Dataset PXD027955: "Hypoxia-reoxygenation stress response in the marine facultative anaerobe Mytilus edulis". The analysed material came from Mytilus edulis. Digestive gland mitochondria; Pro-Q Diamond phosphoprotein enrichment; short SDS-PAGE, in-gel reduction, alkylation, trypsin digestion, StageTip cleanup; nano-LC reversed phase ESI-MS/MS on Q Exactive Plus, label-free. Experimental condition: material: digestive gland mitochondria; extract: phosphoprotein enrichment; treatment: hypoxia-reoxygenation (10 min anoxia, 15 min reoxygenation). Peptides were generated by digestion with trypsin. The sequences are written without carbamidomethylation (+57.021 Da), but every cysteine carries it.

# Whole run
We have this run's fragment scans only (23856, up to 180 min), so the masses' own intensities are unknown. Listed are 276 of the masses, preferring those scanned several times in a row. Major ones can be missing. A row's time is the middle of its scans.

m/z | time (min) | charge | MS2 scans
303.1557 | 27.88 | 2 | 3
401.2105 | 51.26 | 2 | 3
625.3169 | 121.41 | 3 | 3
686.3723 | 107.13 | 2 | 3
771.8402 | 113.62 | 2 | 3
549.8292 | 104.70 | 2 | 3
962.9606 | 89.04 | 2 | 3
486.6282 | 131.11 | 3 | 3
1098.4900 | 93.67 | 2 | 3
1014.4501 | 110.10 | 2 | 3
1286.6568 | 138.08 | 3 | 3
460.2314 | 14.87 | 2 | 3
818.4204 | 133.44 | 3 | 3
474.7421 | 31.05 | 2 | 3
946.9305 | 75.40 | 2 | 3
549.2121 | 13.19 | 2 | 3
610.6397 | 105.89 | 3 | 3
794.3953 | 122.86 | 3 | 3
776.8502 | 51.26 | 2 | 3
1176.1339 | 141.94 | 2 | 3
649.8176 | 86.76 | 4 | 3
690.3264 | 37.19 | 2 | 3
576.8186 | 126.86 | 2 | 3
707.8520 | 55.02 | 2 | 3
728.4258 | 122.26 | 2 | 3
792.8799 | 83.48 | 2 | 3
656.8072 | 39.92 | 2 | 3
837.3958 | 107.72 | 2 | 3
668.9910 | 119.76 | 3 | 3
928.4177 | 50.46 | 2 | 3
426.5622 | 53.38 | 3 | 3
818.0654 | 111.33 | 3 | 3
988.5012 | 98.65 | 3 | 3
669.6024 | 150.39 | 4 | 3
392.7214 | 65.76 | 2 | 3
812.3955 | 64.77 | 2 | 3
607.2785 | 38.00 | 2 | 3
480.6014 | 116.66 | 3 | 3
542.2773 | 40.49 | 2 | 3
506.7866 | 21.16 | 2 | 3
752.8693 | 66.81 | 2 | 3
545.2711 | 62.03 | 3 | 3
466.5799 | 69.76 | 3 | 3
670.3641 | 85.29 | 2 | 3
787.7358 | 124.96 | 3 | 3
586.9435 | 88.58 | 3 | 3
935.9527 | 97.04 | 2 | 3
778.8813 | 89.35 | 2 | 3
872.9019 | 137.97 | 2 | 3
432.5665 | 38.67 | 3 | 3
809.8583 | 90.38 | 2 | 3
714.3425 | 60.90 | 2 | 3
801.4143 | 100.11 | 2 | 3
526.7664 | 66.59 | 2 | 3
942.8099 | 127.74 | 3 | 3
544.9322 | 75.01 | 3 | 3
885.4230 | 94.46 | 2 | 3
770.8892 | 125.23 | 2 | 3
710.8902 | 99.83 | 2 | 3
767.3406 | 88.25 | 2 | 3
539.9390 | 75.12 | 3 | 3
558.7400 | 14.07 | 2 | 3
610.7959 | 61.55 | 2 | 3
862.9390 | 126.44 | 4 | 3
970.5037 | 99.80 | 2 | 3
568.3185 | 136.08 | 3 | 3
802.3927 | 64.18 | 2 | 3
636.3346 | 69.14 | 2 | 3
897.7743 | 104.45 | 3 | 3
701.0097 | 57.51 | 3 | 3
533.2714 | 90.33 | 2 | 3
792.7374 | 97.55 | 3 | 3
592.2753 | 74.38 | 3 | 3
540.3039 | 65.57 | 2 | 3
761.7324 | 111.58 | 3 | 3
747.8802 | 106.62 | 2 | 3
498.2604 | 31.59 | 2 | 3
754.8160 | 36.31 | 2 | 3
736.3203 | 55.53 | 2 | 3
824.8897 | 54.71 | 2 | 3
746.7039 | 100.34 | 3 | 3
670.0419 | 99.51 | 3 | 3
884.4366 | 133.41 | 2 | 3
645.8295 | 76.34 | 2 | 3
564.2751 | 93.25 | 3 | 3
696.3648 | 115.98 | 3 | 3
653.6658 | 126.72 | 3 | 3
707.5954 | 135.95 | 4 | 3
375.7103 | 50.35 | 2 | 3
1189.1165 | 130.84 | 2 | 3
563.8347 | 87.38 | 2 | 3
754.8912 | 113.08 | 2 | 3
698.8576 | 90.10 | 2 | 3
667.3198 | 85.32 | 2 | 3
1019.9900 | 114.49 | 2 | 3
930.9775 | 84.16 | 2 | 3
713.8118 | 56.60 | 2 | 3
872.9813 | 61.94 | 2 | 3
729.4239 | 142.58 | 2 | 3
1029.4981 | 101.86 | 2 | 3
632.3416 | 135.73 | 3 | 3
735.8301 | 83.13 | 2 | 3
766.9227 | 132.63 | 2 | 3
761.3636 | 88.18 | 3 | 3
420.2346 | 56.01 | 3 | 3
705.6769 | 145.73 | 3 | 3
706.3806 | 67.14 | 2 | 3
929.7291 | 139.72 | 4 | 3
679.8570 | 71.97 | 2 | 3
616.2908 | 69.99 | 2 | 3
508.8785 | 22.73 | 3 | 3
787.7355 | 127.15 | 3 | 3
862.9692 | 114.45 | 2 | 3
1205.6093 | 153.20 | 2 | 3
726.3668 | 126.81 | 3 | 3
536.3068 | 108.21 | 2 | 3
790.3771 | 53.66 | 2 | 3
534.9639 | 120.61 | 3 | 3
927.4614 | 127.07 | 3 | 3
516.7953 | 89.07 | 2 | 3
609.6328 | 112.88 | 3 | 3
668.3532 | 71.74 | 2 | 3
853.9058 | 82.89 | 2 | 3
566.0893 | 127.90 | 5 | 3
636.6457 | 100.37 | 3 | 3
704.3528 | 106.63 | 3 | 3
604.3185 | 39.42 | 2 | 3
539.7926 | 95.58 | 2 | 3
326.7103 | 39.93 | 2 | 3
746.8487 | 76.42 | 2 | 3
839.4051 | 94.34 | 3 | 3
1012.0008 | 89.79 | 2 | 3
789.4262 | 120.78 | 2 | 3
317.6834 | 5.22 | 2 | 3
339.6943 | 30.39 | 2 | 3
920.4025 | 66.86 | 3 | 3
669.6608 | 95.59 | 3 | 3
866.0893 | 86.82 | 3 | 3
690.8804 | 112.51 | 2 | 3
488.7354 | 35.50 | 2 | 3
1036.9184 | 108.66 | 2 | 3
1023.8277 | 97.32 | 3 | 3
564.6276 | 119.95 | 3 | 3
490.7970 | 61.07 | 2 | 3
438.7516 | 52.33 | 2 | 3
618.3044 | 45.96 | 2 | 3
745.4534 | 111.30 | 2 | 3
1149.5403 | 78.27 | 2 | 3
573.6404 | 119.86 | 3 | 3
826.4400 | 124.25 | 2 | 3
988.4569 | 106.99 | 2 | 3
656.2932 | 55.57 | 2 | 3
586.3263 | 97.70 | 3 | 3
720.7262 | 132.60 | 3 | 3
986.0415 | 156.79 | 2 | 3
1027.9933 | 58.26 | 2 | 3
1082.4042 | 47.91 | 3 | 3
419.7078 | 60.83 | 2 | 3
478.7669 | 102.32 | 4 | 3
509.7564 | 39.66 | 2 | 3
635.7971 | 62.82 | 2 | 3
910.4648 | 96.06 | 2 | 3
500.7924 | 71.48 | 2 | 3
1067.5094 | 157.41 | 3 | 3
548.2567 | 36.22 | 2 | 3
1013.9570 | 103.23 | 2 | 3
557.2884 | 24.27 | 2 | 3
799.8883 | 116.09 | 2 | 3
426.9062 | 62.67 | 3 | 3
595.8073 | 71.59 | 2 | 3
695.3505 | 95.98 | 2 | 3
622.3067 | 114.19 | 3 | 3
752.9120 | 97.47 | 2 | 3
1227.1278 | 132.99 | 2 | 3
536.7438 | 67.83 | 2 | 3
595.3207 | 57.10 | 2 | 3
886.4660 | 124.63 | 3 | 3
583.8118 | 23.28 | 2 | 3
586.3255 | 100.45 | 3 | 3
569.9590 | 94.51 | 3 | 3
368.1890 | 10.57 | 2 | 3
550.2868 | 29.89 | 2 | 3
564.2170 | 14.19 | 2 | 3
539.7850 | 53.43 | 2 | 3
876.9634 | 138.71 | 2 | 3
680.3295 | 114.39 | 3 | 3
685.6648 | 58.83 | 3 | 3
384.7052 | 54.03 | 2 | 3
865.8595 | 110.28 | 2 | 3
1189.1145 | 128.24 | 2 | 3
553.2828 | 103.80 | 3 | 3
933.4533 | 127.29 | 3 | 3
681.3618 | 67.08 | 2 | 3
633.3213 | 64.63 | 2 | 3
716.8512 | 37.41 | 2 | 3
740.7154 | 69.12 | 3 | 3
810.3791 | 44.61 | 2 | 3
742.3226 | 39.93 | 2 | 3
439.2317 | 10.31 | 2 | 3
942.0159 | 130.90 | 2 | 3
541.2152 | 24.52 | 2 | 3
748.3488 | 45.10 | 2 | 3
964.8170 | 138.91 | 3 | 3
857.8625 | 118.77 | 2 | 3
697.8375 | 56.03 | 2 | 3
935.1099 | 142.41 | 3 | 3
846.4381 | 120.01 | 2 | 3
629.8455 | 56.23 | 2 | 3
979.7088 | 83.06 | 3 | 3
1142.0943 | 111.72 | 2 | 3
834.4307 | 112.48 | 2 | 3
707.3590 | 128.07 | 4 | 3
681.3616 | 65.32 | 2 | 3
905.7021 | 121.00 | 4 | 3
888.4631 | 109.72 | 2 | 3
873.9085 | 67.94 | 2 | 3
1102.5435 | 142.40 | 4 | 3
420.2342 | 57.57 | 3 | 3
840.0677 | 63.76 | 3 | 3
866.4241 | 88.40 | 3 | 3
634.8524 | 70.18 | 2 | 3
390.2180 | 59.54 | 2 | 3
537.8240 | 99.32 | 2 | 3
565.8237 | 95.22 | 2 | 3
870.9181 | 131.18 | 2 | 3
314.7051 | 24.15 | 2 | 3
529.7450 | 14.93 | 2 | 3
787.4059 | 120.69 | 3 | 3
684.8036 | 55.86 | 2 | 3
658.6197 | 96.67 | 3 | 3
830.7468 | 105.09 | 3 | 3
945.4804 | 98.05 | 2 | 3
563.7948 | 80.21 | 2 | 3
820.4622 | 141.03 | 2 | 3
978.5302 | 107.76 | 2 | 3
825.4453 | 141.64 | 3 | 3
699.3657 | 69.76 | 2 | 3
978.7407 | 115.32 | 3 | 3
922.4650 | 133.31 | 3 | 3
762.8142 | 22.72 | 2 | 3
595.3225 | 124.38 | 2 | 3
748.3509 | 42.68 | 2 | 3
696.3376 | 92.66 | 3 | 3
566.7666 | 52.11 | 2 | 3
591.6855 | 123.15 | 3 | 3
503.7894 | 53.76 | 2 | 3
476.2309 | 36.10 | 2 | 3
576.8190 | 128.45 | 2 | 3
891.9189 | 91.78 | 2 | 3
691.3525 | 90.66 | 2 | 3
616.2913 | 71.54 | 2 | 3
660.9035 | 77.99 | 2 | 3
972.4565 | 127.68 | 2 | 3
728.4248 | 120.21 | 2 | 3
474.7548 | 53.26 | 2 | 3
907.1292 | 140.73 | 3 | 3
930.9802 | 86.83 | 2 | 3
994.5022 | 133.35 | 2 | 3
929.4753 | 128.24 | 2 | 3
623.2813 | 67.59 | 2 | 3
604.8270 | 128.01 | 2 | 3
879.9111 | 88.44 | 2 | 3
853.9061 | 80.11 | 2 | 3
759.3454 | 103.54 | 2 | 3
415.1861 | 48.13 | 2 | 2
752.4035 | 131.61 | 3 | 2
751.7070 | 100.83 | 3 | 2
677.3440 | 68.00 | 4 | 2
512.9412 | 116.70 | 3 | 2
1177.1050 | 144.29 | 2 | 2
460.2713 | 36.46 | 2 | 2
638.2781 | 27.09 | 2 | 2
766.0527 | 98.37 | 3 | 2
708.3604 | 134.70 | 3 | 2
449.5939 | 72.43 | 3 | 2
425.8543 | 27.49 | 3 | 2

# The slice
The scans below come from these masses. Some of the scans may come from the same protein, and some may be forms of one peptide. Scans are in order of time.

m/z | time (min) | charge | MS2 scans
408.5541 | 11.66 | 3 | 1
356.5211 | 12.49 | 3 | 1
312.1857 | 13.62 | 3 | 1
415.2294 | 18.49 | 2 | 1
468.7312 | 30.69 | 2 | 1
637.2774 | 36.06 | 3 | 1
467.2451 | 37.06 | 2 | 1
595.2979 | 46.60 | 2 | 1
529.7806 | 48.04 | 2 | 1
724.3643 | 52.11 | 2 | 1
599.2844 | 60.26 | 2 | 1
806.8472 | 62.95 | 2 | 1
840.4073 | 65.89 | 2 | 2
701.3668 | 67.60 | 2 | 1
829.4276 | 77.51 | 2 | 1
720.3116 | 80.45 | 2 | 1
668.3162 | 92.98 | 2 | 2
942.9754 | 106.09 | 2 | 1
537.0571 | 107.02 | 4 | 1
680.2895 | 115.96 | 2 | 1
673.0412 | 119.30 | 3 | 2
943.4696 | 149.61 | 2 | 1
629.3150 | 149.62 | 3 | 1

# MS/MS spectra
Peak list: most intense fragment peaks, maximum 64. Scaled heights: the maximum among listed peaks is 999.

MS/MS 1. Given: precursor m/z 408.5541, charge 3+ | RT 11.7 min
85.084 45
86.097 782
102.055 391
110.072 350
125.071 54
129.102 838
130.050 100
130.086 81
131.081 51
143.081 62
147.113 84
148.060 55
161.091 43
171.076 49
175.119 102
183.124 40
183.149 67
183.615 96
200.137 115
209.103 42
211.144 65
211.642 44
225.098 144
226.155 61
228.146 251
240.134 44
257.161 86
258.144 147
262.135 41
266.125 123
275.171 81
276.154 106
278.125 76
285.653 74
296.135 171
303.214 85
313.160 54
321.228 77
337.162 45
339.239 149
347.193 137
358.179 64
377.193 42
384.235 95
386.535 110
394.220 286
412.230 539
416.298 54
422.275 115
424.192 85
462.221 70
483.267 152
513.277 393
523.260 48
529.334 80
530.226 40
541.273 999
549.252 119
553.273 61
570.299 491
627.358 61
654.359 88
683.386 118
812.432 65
Peak identities:
147.11 y1 +K
275.17 y2 +Q
483.27 y4 +AH
570.30 y5 +S
285.65 y5^2+
683.39 y6 +L
228.15 b2 +RA
412.23 b4 +PS
541.27 b5 +E
654.36 b6 +L
812.43 b8 +SA
129.10 y1-H2O
130.09 y1-NH3
257.16 y2-H2O
258.14 y2-NH3
553.27 y5-NH3
394.22 b4-H2O
523.26 b5-H2O
262.14 b5-H2O^2+
384.24 a4
513.28 a5
209.10 int(AH)
266.13 int(HQ)
278.13 int(SAH-H2O)
296.14 int(SAH)
337.16 int(AHQ)
424.19 int(SAHQ)
86.10 Imm-L/I
102.06 Imm-E
110.07 Imm-H
Best candidate: RAPSELSAHQK
Estimated probability: 0.99

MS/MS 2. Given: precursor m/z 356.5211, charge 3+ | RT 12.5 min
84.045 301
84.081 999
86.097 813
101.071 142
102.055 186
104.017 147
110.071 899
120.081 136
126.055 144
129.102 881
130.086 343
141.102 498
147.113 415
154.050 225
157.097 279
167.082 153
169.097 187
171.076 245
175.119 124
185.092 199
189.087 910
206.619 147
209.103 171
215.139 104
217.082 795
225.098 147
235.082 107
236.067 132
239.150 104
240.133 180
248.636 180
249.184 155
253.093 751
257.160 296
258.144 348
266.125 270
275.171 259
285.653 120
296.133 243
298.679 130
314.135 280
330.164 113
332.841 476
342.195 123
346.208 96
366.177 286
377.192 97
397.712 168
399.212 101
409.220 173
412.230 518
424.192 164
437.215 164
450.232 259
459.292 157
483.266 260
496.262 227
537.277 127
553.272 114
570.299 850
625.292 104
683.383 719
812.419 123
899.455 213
Against scan 1, this peptide measures about 156.10 Da lighter. Shared peaks include scan 1's y1, y2, y4, y5, y5^2+ and y6.
Peak identities:
147.11 y1 +K
275.17 y2 +Q
412.23 y3 +H
206.62 y3^2+
483.27 y4 +A
570.30 y5 +S
285.65 y5^2+
683.38 y6 +L
342.20 y6^2+
812.42 y7 +E
899.46 y8 +S
450.23 y8^2+
332.84 y9^3+ +P
169.10 b2 +AP
129.10 y1-H2O
130.09 y1-NH3
257.16 y2-H2O
258.14 y2-NH3
553.27 y5-NH3
397.71 y7-H2O^2+
141.10 a2
296.13 int(SAH)
314.14 int(PSE)
330.16 int(SEL)
409.22 int(LSAH)
424.19 int(SAHQ)
84.05 Imm-E-H2O
84.08 Imm-K-NH3
86.10 Imm-L/I
101.07 Imm-Q
102.06 Imm-E
110.07 Imm-H
Best candidate: APSELSAHQK
Estimated probability: 0.99

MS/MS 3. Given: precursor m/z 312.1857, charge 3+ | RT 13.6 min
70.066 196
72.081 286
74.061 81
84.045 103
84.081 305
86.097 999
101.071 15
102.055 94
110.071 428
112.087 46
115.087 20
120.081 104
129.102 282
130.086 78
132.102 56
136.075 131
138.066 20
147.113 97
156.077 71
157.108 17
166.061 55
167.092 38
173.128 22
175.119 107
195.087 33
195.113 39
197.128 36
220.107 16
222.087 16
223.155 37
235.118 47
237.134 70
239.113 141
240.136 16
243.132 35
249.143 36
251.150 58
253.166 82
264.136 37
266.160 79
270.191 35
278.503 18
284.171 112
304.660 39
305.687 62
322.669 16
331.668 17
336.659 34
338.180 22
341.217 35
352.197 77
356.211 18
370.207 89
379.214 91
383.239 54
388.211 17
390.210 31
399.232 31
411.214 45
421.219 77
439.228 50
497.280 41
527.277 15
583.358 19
Peak identities:
147.11 y1 +K
74.06 y1^2+
284.17 y2 +H
383.24 y3 +V
583.36 y5 +SL
278.50 y7^3+ +HL
239.11 b2 +TH
352.20 b3 +L
439.23 b4 +S
129.10 y1-H2O
130.09 y1-NH3
266.16 y2-H2O
421.22 b4-H2O
223.16 int(HL-CO)
237.13 int(VH)
251.15 int(HL)
338.18 int(HLS)
72.08 Imm-V
84.08 Imm-K-NH3
86.10 Imm-L/I
110.07 Imm-H
Best candidate: THLSLVHK
Estimated probability: 0.99

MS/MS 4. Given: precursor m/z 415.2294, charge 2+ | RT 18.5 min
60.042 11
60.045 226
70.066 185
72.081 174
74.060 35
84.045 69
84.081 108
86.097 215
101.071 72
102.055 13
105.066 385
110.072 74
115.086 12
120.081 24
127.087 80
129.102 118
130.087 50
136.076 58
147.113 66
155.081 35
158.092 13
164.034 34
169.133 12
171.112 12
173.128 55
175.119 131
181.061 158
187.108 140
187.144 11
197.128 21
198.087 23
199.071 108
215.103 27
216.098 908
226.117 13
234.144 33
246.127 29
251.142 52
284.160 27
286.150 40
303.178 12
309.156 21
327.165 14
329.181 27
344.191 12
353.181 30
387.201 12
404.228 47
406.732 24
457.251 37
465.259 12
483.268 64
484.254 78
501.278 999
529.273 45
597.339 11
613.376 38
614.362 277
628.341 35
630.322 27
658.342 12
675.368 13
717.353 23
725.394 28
Peak identities:
175.12 y1 +R
303.18 y2 +Q
404.23 y3 +T
501.28 y4 +P
251.14 y4^2+
614.36 y5 +I
216.10 b2 +SQ
329.18 b3 +I
158.09 y1-NH3
286.15 y2-NH3
387.20 y3-NH3
483.27 y4-H2O
484.25 y4-NH3
597.34 y5-NH3
725.39 y6-NH3
198.09 b2-H2O
199.07 b2-NH3
60.05 a1
309.16 int(PTQ-H2O)
327.17 int(PTQ)
70.07 Imm-P
74.06 Imm-T
84.05 Imm-Q-NH3
86.10 Imm-L/I
101.07 Imm-Q
Best candidate: SQIPTQR
Estimated probability: 0.99

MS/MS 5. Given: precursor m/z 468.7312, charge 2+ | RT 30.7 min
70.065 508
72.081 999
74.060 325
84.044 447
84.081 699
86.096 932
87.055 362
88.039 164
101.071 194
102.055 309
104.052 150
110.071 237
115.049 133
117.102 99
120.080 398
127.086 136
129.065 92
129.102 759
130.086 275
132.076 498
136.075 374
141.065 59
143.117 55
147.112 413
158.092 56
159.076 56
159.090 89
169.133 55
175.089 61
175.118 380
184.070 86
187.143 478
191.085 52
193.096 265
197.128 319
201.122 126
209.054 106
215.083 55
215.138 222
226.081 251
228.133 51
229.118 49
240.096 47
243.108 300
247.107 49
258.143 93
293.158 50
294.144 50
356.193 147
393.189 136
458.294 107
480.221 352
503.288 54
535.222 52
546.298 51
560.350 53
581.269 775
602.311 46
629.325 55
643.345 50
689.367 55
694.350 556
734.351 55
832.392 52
Peak identities:
175.12 y1 +R
393.19 y3 +MS
480.22 y4 +S
581.27 y5 +T
694.35 y6 +L
243.11 b2 +NQ
356.19 b3 +L
158.09 y1-NH3
226.08 b2-NH3
87.06 a1
74.06 Imm-T
84.04 Imm-Q-NH3
86.10 Imm-L/I
101.07 Imm-Q
104.05 Imm-M
Best candidate: NQLTSMSR
Estimated probability: 0.99

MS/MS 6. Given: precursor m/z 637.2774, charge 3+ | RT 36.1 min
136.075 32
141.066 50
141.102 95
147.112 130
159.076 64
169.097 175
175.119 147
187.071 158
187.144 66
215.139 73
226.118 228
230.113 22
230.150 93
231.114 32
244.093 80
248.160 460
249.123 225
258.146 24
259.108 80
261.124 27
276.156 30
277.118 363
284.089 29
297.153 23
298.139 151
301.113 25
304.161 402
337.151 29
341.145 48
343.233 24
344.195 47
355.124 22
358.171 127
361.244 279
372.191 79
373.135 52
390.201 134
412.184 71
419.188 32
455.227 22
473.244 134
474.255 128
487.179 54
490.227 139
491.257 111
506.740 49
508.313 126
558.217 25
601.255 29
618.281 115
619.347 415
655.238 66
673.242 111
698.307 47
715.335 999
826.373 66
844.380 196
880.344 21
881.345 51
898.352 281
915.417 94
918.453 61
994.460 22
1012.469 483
Peak identities:
175.12 y1 +R
304.16 y2 +E
419.19 y3 +D
490.23 y4 +A
618.28 y5 +Q
715.34 y6 +P
358.17 y6^2+
844.38 y7 +E
915.42 y8 +A
1012.47 y9 +P
506.74 y9^2+
187.07 b2 +GE
244.09 b3 +G
373.14 b4 +E
558.22 b6 +GQ
673.24 b7 +D
898.35 b9 +PQ
601.26 y5-NH3
698.31 y6-NH3
826.37 y7-H2O
994.46 y9-H2O
355.12 b4-H2O
880.34 b9-H2O
159.08 a2
141.10 int(PA-CO)
169.10 int(PA)
226.12 int(PQ)
298.14 int(PAE)
301.11 int(GQD)
341.15 int(QDP)
412.18 int(PQAD)
Best candidate: GEGEGQDPQPAEPQADER
Estimated probability: 0.99

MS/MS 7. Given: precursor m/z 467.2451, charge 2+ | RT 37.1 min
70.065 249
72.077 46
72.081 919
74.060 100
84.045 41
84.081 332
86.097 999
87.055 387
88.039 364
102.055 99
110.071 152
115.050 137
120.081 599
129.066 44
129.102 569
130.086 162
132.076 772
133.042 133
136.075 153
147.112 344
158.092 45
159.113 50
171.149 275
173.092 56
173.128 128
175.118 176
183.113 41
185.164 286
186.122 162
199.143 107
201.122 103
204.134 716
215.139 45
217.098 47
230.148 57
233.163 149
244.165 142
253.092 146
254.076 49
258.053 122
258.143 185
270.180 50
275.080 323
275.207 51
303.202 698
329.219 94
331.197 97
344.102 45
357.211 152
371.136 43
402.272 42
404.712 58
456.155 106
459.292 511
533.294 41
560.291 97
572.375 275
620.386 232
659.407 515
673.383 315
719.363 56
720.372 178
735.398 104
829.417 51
Peak identities:
147.11 y1 +K
204.13 y2 +G
303.20 y3 +V
402.27 y4 +V
459.29 y5 +G
230.15 y5^2+
572.38 y6 +L
659.41 y7 +S
275.08 b2 +NC
129.10 y1-H2O
130.09 y1-NH3
186.12 y2-H2O
258.05 b2-NH3
344.10 b3-H2O
87.06 a1
171.15 int(VV-CO)
173.13 int(SL-CO)
183.11 int(SL-H2O)
199.14 int(VV)
201.12 int(SL)
258.14 int(SLG)
270.18 int(LGV)
357.21 int(SLGV)
72.08 Imm-V
84.08 Imm-K-NH3
86.10 Imm-L/I
133.04 Imm-C(cam)
Best candidate: NCSLGVVGK
Estimated probability: 0.99

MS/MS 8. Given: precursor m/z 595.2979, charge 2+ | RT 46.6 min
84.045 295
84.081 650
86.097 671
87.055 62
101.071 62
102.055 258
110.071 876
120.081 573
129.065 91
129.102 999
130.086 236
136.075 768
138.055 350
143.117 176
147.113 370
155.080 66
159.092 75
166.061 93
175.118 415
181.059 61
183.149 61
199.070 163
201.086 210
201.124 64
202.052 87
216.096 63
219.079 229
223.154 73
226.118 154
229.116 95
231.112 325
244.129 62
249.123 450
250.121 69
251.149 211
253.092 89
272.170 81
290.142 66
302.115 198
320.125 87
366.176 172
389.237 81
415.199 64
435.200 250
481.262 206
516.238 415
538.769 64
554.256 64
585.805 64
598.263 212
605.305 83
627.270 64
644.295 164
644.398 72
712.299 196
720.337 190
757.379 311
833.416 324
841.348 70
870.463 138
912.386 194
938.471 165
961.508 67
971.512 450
Peak identities:
175.12 y1 +R
290.14 y2 +D
516.24 y4 +PE
644.30 y5 +Q
757.38 y6 +I
870.46 y7 +L
971.51 y8 +T
219.08 b2 +AM[Oxidation]
320.13 b3 +T
627.27 y5-NH3
155.08 b2-CH4SO
302.12 b3-H2O
415.20 b4-H2O
84.05 Imm-E-H2O
86.10 Imm-L/I
101.07 Imm-Q
102.06 Imm-E
Best candidate: AM[Oxidation]TLIQPEDR
Estimated probability: 0.99

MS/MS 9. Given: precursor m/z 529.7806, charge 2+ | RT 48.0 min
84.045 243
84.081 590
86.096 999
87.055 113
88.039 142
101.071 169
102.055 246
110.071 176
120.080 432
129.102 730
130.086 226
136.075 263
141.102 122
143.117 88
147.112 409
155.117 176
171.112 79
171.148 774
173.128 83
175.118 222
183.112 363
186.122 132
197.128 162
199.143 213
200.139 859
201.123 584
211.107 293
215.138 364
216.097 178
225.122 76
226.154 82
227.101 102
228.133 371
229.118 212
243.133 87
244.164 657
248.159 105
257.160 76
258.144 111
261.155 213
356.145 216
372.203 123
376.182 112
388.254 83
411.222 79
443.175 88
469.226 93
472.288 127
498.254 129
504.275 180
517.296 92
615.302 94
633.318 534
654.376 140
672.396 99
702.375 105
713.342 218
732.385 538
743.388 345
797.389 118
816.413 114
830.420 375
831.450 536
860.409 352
Peak identities:
147.11 y1 +K
388.25 y3 +LQ
517.30 y4 +E
743.39 y6 +PE
372.20 y6^2+
830.42 y7 +S
228.13 b2 +NL
129.10 y1-H2O
130.09 y1-NH3
257.16 y2-H2O
258.14 y2-NH3
211.11 b2-NH3
87.06 a1
200.14 a2
356.15 int(PEE)
443.18 int(SPEE)
469.23 int(PEEL)
84.05 Imm-E-H2O
84.08 Imm-K-NH3
86.10 Imm-L/I
101.07 Imm-Q
102.06 Imm-E
Best candidate: NLSPEELQK with an M+1 precursor
Estimated probability: 0.99

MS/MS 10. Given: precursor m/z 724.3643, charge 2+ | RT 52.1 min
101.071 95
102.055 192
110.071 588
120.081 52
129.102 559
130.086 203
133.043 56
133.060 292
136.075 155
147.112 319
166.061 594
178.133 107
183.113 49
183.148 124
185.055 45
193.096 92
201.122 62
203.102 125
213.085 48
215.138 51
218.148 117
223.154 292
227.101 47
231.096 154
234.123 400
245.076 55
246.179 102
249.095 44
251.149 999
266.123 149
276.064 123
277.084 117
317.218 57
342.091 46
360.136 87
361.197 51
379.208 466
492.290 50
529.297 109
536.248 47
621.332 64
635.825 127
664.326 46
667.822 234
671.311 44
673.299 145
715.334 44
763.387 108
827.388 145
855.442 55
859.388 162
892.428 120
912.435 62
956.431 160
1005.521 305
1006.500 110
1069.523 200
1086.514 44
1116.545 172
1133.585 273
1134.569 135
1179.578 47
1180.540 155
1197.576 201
Peak identities:
147.11 y1 +K
246.18 y2 +V
317.22 y3 +A
664.33 y6 +AM[Oxidation]E
827.39 y7 +Y
956.43 y8 +E
1069.52 y9 +L
1197.58 y10 +Q
667.82 y11^2+ +H
251.15 b2 +IH
379.21 b3 +Q
492.29 b4 +L
621.33 b5 +E
855.44 b7 +YA
129.10 y1-H2O
130.09 y1-NH3
529.30 y5-CH4SO
1005.52 y9-CH4SO
1133.59 y10-CH4SO
1179.58 y10-H2O
1180.54 y10-NH3
635.83 y11-CH4SO^2+
361.20 b3-H2O
223.15 a2
266.12 int(HQ)
277.08 int(M[Oxidation]E)
101.07 Imm-Q
102.06 Imm-E
110.07 Imm-H
136.08 Imm-Y
Best candidate: IHQLEYAM[Oxidation]EAVK
Estimated probability: 0.99

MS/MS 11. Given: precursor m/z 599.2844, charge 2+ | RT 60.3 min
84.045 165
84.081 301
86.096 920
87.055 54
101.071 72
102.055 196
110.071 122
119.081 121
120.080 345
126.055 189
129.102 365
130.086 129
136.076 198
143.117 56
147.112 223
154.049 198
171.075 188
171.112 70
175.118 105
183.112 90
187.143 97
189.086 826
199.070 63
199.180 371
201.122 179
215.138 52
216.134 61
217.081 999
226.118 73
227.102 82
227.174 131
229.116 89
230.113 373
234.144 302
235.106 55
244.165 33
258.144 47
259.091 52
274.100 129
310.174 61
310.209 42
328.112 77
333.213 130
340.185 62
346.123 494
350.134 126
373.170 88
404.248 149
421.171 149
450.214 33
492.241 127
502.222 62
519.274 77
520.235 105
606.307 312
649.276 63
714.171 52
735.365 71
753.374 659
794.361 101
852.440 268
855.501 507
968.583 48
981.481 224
Peak identities:
147.11 y1 +K
234.14 y2 +S
333.21 y3 +V
404.25 y4 +A
519.27 y5 +D
606.31 y6 +S
753.37 y7 +F
852.44 y8 +V
981.48 y9 +E
217.08 b2 +SE
346.12 b3 +E
129.10 y1-H2O
130.09 y1-NH3
216.13 y2-H2O
735.37 y7-H2O
199.07 b2-H2O
328.11 b3-H2O
189.09 a2
143.12 int(AV-CO)
171.11 int(AV)
201.12 int(EV-CO)
229.12 int(EV)
235.11 int(FS)
258.14 int(AVS)
259.09 int(EE)
274.10 int(SDA)
350.13 int(FSD)
373.17 int(SDAV)
421.17 int(FSDA)
84.05 Imm-E-H2O
84.08 Imm-K-NH3
102.06 Imm-E
120.08 Imm-F
Best candidate: SEEVFSDAVSK
Estimated probability: 0.99

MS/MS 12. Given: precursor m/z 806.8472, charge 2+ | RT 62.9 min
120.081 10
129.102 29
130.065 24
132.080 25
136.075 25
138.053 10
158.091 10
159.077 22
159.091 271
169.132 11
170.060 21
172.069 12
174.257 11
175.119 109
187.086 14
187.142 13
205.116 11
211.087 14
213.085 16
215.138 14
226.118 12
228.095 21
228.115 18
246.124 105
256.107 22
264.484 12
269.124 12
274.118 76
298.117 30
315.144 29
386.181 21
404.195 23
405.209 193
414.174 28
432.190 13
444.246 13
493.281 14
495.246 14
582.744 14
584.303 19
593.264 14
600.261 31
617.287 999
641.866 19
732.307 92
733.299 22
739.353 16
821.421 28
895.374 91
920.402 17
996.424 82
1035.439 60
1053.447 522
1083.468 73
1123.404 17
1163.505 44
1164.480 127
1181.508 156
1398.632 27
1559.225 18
Peak identities:
175.12 y1 +R
405.21 y3 +TE
617.29 y5 +PD
732.31 y6 +D
895.37 y7 +Y
1053.45 y9 +GT
1181.51 y10 +Q
159.08 b2 +AS
432.19 b4 +SW
996.42 b9
158.09 y1-NH3
600.26 y5-NH3
1035.44 y9-H2O
1163.51 y10-H2O
1164.48 y10-NH3
582.74 y10-NH3^2+
228.10 b3-H2O
414.17 b4-H2O
404.20 a4
213.09 int(DP)
246.12 int(SW-CO)
256.11 int(SW-H2O)
274.12 int(SW)
315.14 int(WQ)
136.08 Imm-Y
159.09 Imm-W
Best candidate: ASSWQGTYDPDTER
Estimated probability: 0.99

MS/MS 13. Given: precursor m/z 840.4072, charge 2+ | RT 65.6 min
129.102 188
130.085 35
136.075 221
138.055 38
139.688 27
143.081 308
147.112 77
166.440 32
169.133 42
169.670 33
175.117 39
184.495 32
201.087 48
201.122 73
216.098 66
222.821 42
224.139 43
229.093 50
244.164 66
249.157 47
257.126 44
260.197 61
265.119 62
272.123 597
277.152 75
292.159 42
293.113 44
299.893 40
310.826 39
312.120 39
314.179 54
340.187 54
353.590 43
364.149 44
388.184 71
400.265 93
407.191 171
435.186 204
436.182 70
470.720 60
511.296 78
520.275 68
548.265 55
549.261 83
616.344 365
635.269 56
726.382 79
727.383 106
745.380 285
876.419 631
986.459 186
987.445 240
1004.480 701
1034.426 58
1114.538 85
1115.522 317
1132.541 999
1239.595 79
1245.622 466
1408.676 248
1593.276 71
Peak identities: none
Best candidate: no reliable match

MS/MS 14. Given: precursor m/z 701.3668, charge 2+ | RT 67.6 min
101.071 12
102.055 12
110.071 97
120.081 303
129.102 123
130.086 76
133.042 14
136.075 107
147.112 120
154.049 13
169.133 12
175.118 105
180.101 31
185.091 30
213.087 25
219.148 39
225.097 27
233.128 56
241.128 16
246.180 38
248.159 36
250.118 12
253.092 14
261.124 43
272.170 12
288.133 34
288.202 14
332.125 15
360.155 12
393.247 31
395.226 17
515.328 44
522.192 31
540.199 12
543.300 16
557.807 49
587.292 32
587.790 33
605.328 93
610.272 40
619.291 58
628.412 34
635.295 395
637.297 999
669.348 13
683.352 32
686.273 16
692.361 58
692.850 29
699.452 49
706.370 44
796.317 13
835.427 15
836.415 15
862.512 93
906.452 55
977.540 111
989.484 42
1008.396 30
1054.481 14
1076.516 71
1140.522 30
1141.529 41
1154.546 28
Peak identities:
175.12 y1 +R
288.20 y2 +L
515.33 y4 +QV
628.41 y5 +I
699.45 y6 +A
862.51 y7 +Y
977.54 y8 +D
557.81 y9^2+ +H
540.20 b5
522.19 b5-H2O
102.06 a1
692.85 p-NH3^2+
101.07 Imm-Q
110.07 Imm-H
136.08 Imm-Y
Best candidate: EASHDYAIQVLR
Estimated probability: 0.90

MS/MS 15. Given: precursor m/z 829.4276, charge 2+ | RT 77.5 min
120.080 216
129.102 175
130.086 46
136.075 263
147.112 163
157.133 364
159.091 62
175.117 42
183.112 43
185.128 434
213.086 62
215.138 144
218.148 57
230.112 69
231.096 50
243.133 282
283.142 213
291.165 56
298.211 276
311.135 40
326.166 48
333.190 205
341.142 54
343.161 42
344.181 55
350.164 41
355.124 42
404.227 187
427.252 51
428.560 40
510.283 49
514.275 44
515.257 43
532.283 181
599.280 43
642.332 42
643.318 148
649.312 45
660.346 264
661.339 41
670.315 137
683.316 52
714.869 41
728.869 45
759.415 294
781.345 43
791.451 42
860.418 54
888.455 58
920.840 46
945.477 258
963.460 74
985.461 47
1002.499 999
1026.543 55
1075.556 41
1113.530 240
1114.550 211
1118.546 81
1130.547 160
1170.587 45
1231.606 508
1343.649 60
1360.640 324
Peak identities:
147.11 y1 +K
333.19 y2 +W
404.23 y3 +A
532.28 y4 +Q
660.35 y5 +Q
759.42 y6 +V
888.46 y7 +E
945.48 y8 +G
1002.50 y9 +G
1130.55 y10 +Q
1231.61 y11 +T
1360.64 y12 +E
185.13 b2 +AL
298.21 b3 +I
427.25 b4 +E
129.10 y1-H2O
130.09 y1-NH3
514.28 y4-H2O
515.26 y4-NH3
643.32 y5-NH3
985.46 y9-NH3
1113.53 y10-NH3
510.28 b5-H2O
157.13 a2
213.09 int(ET-H2O)
215.14 int(IE-CO)
230.11 int(TQ)
231.10 int(ET)
243.13 int(IE)
343.16 int(GGEV)
344.18 int(IET)
159.09 Imm-W
Best candidate: ALIETQGGEVQQAWK
Estimated probability: 0.99

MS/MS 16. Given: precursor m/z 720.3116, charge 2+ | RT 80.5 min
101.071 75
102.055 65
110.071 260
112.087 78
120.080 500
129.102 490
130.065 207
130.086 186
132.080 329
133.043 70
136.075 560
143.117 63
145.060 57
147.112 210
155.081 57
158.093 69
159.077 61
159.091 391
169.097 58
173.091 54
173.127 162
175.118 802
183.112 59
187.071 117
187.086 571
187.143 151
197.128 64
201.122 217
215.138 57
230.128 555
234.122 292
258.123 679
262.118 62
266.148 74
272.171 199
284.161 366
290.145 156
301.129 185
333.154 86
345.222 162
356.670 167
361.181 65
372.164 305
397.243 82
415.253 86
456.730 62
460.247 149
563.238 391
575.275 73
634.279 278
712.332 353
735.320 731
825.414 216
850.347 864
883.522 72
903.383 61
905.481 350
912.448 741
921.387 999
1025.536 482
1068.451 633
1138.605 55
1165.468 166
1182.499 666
Peak identities:
175.12 y1 +R
290.15 y2 +D
563.24 y5 +GSE
634.28 y6 +A
735.32 y7 +T
850.35 y8 +D
921.39 y9 +A
1068.45 y10 +F
1182.50 y11 +N
258.12 b2 +AW
372.16 b3 +N
158.09 y1-NH3
903.38 y9-H2O
1165.47 y11-NH3
230.13 a2
145.06 int(GS)
155.08 int(TA-H2O)
159.08 int(AD-CO)
173.09 int(TA)
187.07 int(AD)
234.12 int(NF-CO)
262.12 int(NF)
301.13 int(WN)
333.15 int(NFA)
102.06 Imm-E
112.09 Imm-R-NH3
120.08 Imm-F
159.09 Imm-W
Best candidate: AWNFADTAGSEDR
Estimated probability: 0.99

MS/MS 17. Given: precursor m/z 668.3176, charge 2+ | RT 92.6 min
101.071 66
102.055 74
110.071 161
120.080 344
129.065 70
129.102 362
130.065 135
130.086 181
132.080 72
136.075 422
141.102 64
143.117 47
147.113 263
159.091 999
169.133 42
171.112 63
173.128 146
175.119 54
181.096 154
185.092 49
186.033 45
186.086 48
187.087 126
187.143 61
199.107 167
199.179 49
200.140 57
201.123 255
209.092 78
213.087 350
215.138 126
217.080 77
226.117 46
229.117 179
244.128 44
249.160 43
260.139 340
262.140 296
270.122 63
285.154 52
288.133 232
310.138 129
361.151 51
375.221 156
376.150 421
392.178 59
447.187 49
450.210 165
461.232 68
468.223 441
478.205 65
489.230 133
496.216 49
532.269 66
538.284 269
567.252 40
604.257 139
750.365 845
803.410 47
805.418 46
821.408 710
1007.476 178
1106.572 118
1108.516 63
Peak identities: none
Best candidate: no confident match

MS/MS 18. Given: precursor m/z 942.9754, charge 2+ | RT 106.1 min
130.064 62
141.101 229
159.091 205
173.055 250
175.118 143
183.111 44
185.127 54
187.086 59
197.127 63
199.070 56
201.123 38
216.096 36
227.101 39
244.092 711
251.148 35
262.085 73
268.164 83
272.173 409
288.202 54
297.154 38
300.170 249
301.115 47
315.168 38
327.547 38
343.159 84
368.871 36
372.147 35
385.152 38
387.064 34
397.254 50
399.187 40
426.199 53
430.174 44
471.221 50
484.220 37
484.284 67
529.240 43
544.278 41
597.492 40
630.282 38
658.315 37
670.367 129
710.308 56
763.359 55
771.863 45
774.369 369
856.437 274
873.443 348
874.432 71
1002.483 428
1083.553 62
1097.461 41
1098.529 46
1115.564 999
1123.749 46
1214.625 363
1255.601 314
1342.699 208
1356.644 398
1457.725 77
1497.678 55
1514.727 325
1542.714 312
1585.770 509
Peak identities:
175.12 y1 +R
288.20 y2 +L
774.37 y6
873.44 y7 +V
1002.48 y8 +E
1115.56 y9 +L
1214.63 y10 +V
1342.70 y11 +Q
1457.73 y12 +D
1514.73 y13 +G
1585.77 y14 +A
300.17 b2 +LW
1098.53 y9-NH3
272.17 a2
173.06 int(GD)
216.10 int(DQ-CO)
244.09 int(DQ)
301.12 int(GDQ)
343.16 int(DQV)
372.15 int(AGDQ)
159.09 Imm-W
Best candidate: LWAGDQVLEVNNEELR
Estimated probability: 0.99

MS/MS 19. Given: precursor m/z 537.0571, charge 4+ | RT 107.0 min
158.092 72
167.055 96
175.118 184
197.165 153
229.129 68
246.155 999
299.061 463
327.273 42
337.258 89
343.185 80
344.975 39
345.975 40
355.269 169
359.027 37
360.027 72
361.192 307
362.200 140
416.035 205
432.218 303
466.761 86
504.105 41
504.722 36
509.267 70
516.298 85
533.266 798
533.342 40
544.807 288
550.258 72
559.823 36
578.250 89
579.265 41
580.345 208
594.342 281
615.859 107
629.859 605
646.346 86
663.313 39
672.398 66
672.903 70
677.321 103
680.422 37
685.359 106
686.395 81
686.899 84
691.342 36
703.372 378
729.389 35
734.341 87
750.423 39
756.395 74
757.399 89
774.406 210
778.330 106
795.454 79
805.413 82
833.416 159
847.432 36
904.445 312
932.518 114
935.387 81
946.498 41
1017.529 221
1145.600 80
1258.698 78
Peak identities:
175.12 y1 +R
246.16 y2 +A
432.22 y4 +AD
533.27 y5 +T
646.35 y6 +L
703.37 y7 +G
774.41 y8 +A
847.43 y17^2+
355.27 b3 +KIL
680.42 b6 +PID
795.45 b7 +D
932.52 b8 +H
466.76 b8^2+
516.30 b9^2+ +V
544.81 b10^2+ +G
594.34 b11^2+ +V
1258.70 b12 +A
629.86 b12^2+
686.40 b13^2+ +I
750.42 b15^2+ +AG
158.09 y1-NH3
229.13 y2-NH3
685.36 y7-H2O
343.19 y7-H2O^2+
756.40 y8-H2O
337.26 b3-H2O
327.27 a3
578.25 int(PIDDH)
677.32 int(PIDDHV)
686.90 b13^2+ iso1
Best candidate: KILPIDDHVGVAIAGLTADAR
Estimated probability: 0.99

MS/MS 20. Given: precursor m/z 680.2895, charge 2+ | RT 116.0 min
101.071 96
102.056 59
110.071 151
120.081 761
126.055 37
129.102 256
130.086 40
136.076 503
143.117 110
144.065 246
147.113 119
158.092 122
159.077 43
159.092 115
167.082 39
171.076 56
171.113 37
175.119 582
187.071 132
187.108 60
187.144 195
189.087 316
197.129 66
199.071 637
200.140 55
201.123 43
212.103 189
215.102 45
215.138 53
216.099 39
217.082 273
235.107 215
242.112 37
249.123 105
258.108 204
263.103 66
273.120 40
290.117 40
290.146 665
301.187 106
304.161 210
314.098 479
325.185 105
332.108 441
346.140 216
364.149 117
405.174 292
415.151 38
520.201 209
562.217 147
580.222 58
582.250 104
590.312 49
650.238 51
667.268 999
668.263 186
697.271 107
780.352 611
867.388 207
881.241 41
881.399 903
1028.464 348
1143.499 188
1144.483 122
Peak identities:
175.12 y1 +R
290.15 y2 +D
405.17 y3 +D
520.20 y4 +D
667.27 y5 +F
780.35 y6 +I
881.40 y7 +T
1028.46 y8 +F
1143.50 y9 +D
217.08 b2 +DT
332.11 b3 +D
580.22 b5 +FT
158.09 y1-NH3
273.12 y2-NH3
650.24 y5-NH3
199.07 b2-H2O
314.10 b3-H2O
562.22 b5-H2O
189.09 a2
187.14 int(TI-CO)
197.13 int(TI-H2O)
215.14 int(TI)
235.11 int(DF-CO)
249.12 int(FT)
263.10 int(DF)
346.14 int(TDF-H2O)
364.15 int(TDF)
120.08 Imm-F
Best candidate: DTDFTIFDDDR
Estimated probability: 0.99

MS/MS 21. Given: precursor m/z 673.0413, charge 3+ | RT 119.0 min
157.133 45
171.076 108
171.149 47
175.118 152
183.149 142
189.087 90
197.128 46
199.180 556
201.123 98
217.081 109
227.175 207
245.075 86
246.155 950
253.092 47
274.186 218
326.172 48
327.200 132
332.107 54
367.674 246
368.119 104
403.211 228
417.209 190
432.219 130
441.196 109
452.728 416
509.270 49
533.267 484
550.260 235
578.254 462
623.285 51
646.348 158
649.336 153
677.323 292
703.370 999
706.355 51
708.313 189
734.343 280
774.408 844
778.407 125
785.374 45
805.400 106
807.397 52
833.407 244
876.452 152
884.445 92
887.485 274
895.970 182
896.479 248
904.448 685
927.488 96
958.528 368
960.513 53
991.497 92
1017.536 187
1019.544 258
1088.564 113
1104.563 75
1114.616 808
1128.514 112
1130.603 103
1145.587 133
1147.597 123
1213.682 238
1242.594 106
Compared with scan 19, this peptide measures about 128.10 Da lighter. The peaks in common include that scan's y1, y2, y4, y5, y6, y7 and y8. Moved by the same mass: that scan's b3 to 227.18 (b2 here).
Peak identities:
175.12 y1 +R
246.16 y2 +A
432.22 y4 +AD
533.27 y5 +T
646.35 y6 +L
703.37 y7 +G
774.41 y8 +A
887.49 y9 +I
958.53 y10 +A
1114.62 y12 +GV
1213.68 y13 +V
895.97 y18^2+
227.18 b2 +IL
960.51 b9
199.18 a2
253.09 int(DH)
326.17 int(PID)
327.20 int(VGVA)
368.12 int(DDH)
441.20 int(PIDD)
578.25 int(PIDDH)
677.32 int(PIDDHV)
896.48 y18^2+ iso1
Best candidate: ILPIDDHVGVAIAGLTADAR
Estimated probability: 0.99

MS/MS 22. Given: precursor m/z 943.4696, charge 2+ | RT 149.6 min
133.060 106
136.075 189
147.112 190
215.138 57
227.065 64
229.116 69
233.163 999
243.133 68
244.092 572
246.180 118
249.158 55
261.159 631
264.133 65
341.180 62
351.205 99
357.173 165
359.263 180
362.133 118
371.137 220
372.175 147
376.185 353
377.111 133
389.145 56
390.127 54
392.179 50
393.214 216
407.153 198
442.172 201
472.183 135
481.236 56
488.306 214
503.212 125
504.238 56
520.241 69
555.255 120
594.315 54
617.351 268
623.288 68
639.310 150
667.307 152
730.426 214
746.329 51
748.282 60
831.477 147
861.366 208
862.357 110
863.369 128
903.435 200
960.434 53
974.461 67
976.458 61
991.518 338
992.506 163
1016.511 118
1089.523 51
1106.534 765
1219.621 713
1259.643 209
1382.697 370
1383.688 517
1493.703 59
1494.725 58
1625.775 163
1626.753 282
Peak identities:
147.11 y1 +K
246.18 y2 +V
359.26 y3 +L
488.31 y4 +E
617.35 y5 +E
730.43 y6 +L
831.48 y7 +T
991.52 y8 +C
1106.53 y9 +D
1219.62 y10 +L
1382.70 y11 +Y
1625.78 y13 +DQ
261.16 b2 +FL
376.19 b3 +D
504.24 b4 +Q
667.31 b5 +Y
1089.52 y9-NH3
1493.70 y12-NH3
233.16 a2
639.31 a5
215.14 int(TL)
229.12 int(LD)
243.13 int(LE)
244.09 int(DQ)
357.17 int(LDQ)
372.18 int(LEE)
377.11 int(DCT)
389.15 int(LDC)
392.18 int(YLD)
407.15 int(DQY)
520.24 int(LDQY)
136.08 Imm-Y
Best candidate: FLDQYLDCTLEELVK
Estimated probability: 0.99

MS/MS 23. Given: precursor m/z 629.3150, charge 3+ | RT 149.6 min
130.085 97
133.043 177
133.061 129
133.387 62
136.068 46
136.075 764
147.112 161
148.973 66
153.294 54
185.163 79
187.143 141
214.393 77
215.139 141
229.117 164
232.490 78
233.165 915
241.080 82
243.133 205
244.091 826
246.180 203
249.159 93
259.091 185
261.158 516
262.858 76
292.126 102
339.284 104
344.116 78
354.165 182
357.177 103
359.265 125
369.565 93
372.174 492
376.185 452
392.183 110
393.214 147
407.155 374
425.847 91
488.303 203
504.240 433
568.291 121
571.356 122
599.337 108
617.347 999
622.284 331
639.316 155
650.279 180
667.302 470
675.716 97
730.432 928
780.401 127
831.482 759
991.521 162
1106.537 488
The same neutral mass as scan 22, at another charge and at about the same time. Shared peaks include scan 22's y2, y3, y4, y5, y6, y7, y8 and y9.
Peak identities:
147.11 y1 +K
246.18 y2 +V
359.27 y3 +L
488.30 y4 +E
617.35 y5 +E
730.43 y6 +L
831.48 y7 +T
991.52 y8 +C
1106.54 y9 +D
261.16 b2 +FL
376.19 b3 +D
504.24 b4 +Q
667.30 b5 +Y
780.40 b6 +L
130.09 y1-NH3
599.34 y5-H2O
650.28 b5-NH3
233.17 a2
187.14 int(TL-CO)
215.14 int(TL)
229.12 int(LD)
241.08 int(EE-H2O)
243.13 int(LE)
244.09 int(DQ)
259.09 int(EE)
292.13 int(QY)
354.17 int(LEE-H2O)
357.18 int(LDQ)
372.17 int(LEE)
392.18 int(YLD)
407.16 int(DQY)
133.04 Imm-C(cam)
136.08 Imm-Y
Best candidate: FLDQYLDCTLEELVK
Estimated probability: 0.99

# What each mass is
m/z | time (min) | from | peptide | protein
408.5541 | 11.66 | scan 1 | RAPSELSAHQK | Proteasome subunit alpha type (A0A8S3UDK6)
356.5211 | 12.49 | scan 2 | APSELSAHQK | Proteasome subunit alpha type (A0A8S3UDK6)
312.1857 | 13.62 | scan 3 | THLSLVHK | Eukaryotic translation initiation factor 3 subunit A (A0A8S3QB53)
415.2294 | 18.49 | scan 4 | SQIPTQR | Proteasome subunit alpha type (A0A8S3UDK6)
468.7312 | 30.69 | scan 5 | NQLTSMSR | Eukaryotic translation initiation factor 3 subunit A (A0A8S3QB53)
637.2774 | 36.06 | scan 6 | GEGEGQDPQPAEPQADER | Proteasome subunit alpha type (A0A8S3UDK6)
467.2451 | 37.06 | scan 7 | NCSLGVVGK | Proteasome subunit alpha type (A0A8S3UDK6)
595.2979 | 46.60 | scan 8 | AM[Oxidation]TLIQPEDR | Eukaryotic translation initiation factor 3 subunit A (A0A8S3QB53)
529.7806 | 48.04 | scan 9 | NLSPEELQK with an M+1 precursor | Eukaryotic translation initiation factor 3 subunit A (A0A8S3QB53)
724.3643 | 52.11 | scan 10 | IHQLEYAM[Oxidation]EAVK | Proteasome subunit alpha type (A0A8S3UDK6)
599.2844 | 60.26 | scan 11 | SEEVFSDAVSK | ADCK (A0A8S3SXF7)
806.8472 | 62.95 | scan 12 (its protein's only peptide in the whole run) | ASSWQGTYDPDTER | GCR1 (A0A8S3RYM9) (rests on one peptide)
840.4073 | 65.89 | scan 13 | unknown | -
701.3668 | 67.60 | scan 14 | EASHDYAIQVLR | MPDZ (A0A8S3V2I2)
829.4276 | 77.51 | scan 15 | ALIETQGGEVQQAWK | ADCK (A0A8S3SXF7)
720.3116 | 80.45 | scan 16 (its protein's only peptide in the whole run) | AWNFADTAGSEDR | C1QL (A0A8S3RMS8) (rests on one peptide)
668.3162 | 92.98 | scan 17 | unknown | -
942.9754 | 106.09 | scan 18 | LWAGDQVLEVNNEELR | MPDZ (A0A8S3V2I2)
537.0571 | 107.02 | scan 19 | KILPIDDHVGVAIAGLTADAR | Proteasome subunit alpha type (A0A8S3UDK6)
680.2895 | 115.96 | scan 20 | DTDFTIFDDDR | Proteasome subunit alpha type (A0A8S3UDK6)
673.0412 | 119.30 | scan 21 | ILPIDDHVGVAIAGLTADAR | Proteasome subunit alpha type (A0A8S3UDK6)
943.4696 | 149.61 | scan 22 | FLDQYLDCTLEELVK | Proteasome subunit alpha type (A0A8S3UDK6)
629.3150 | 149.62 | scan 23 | FLDQYLDCTLEELVK | Proteasome subunit alpha type (A0A8S3UDK6)

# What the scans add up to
- Scans 1, 2, 4, 6, 7, 10, 19, 20, 21, 22 and 23: 10 peptides of Proteasome subunit alpha type (MEDL_52999, A0A8S3UDK6). These scans cover residues 19-30, 51-82, 116-122, 175-189, 209-228 and 266-283 of its 286 residues.
- Scans 3, 5, 8 and 9: 4 peptides of Eukaryotic translation initiation factor 3 subunit A (MEDL_7714, A0A8S3QB53). These scans cover residues 203-210, 309-317, 517-524 and 529-538 of its 1227 residues.
- Scans 11 and 15: 2 peptides of ADCK (MEDL_39351, A0A8S3SXF7). These scans cover residues 135-149 and 164-174 of its 1038 residues.
- Scans 14 and 18: 2 peptides of MPDZ (MEDL_60735, A0A8S3V2I2). These scans cover residues 1013-1040 of its 1249 residues.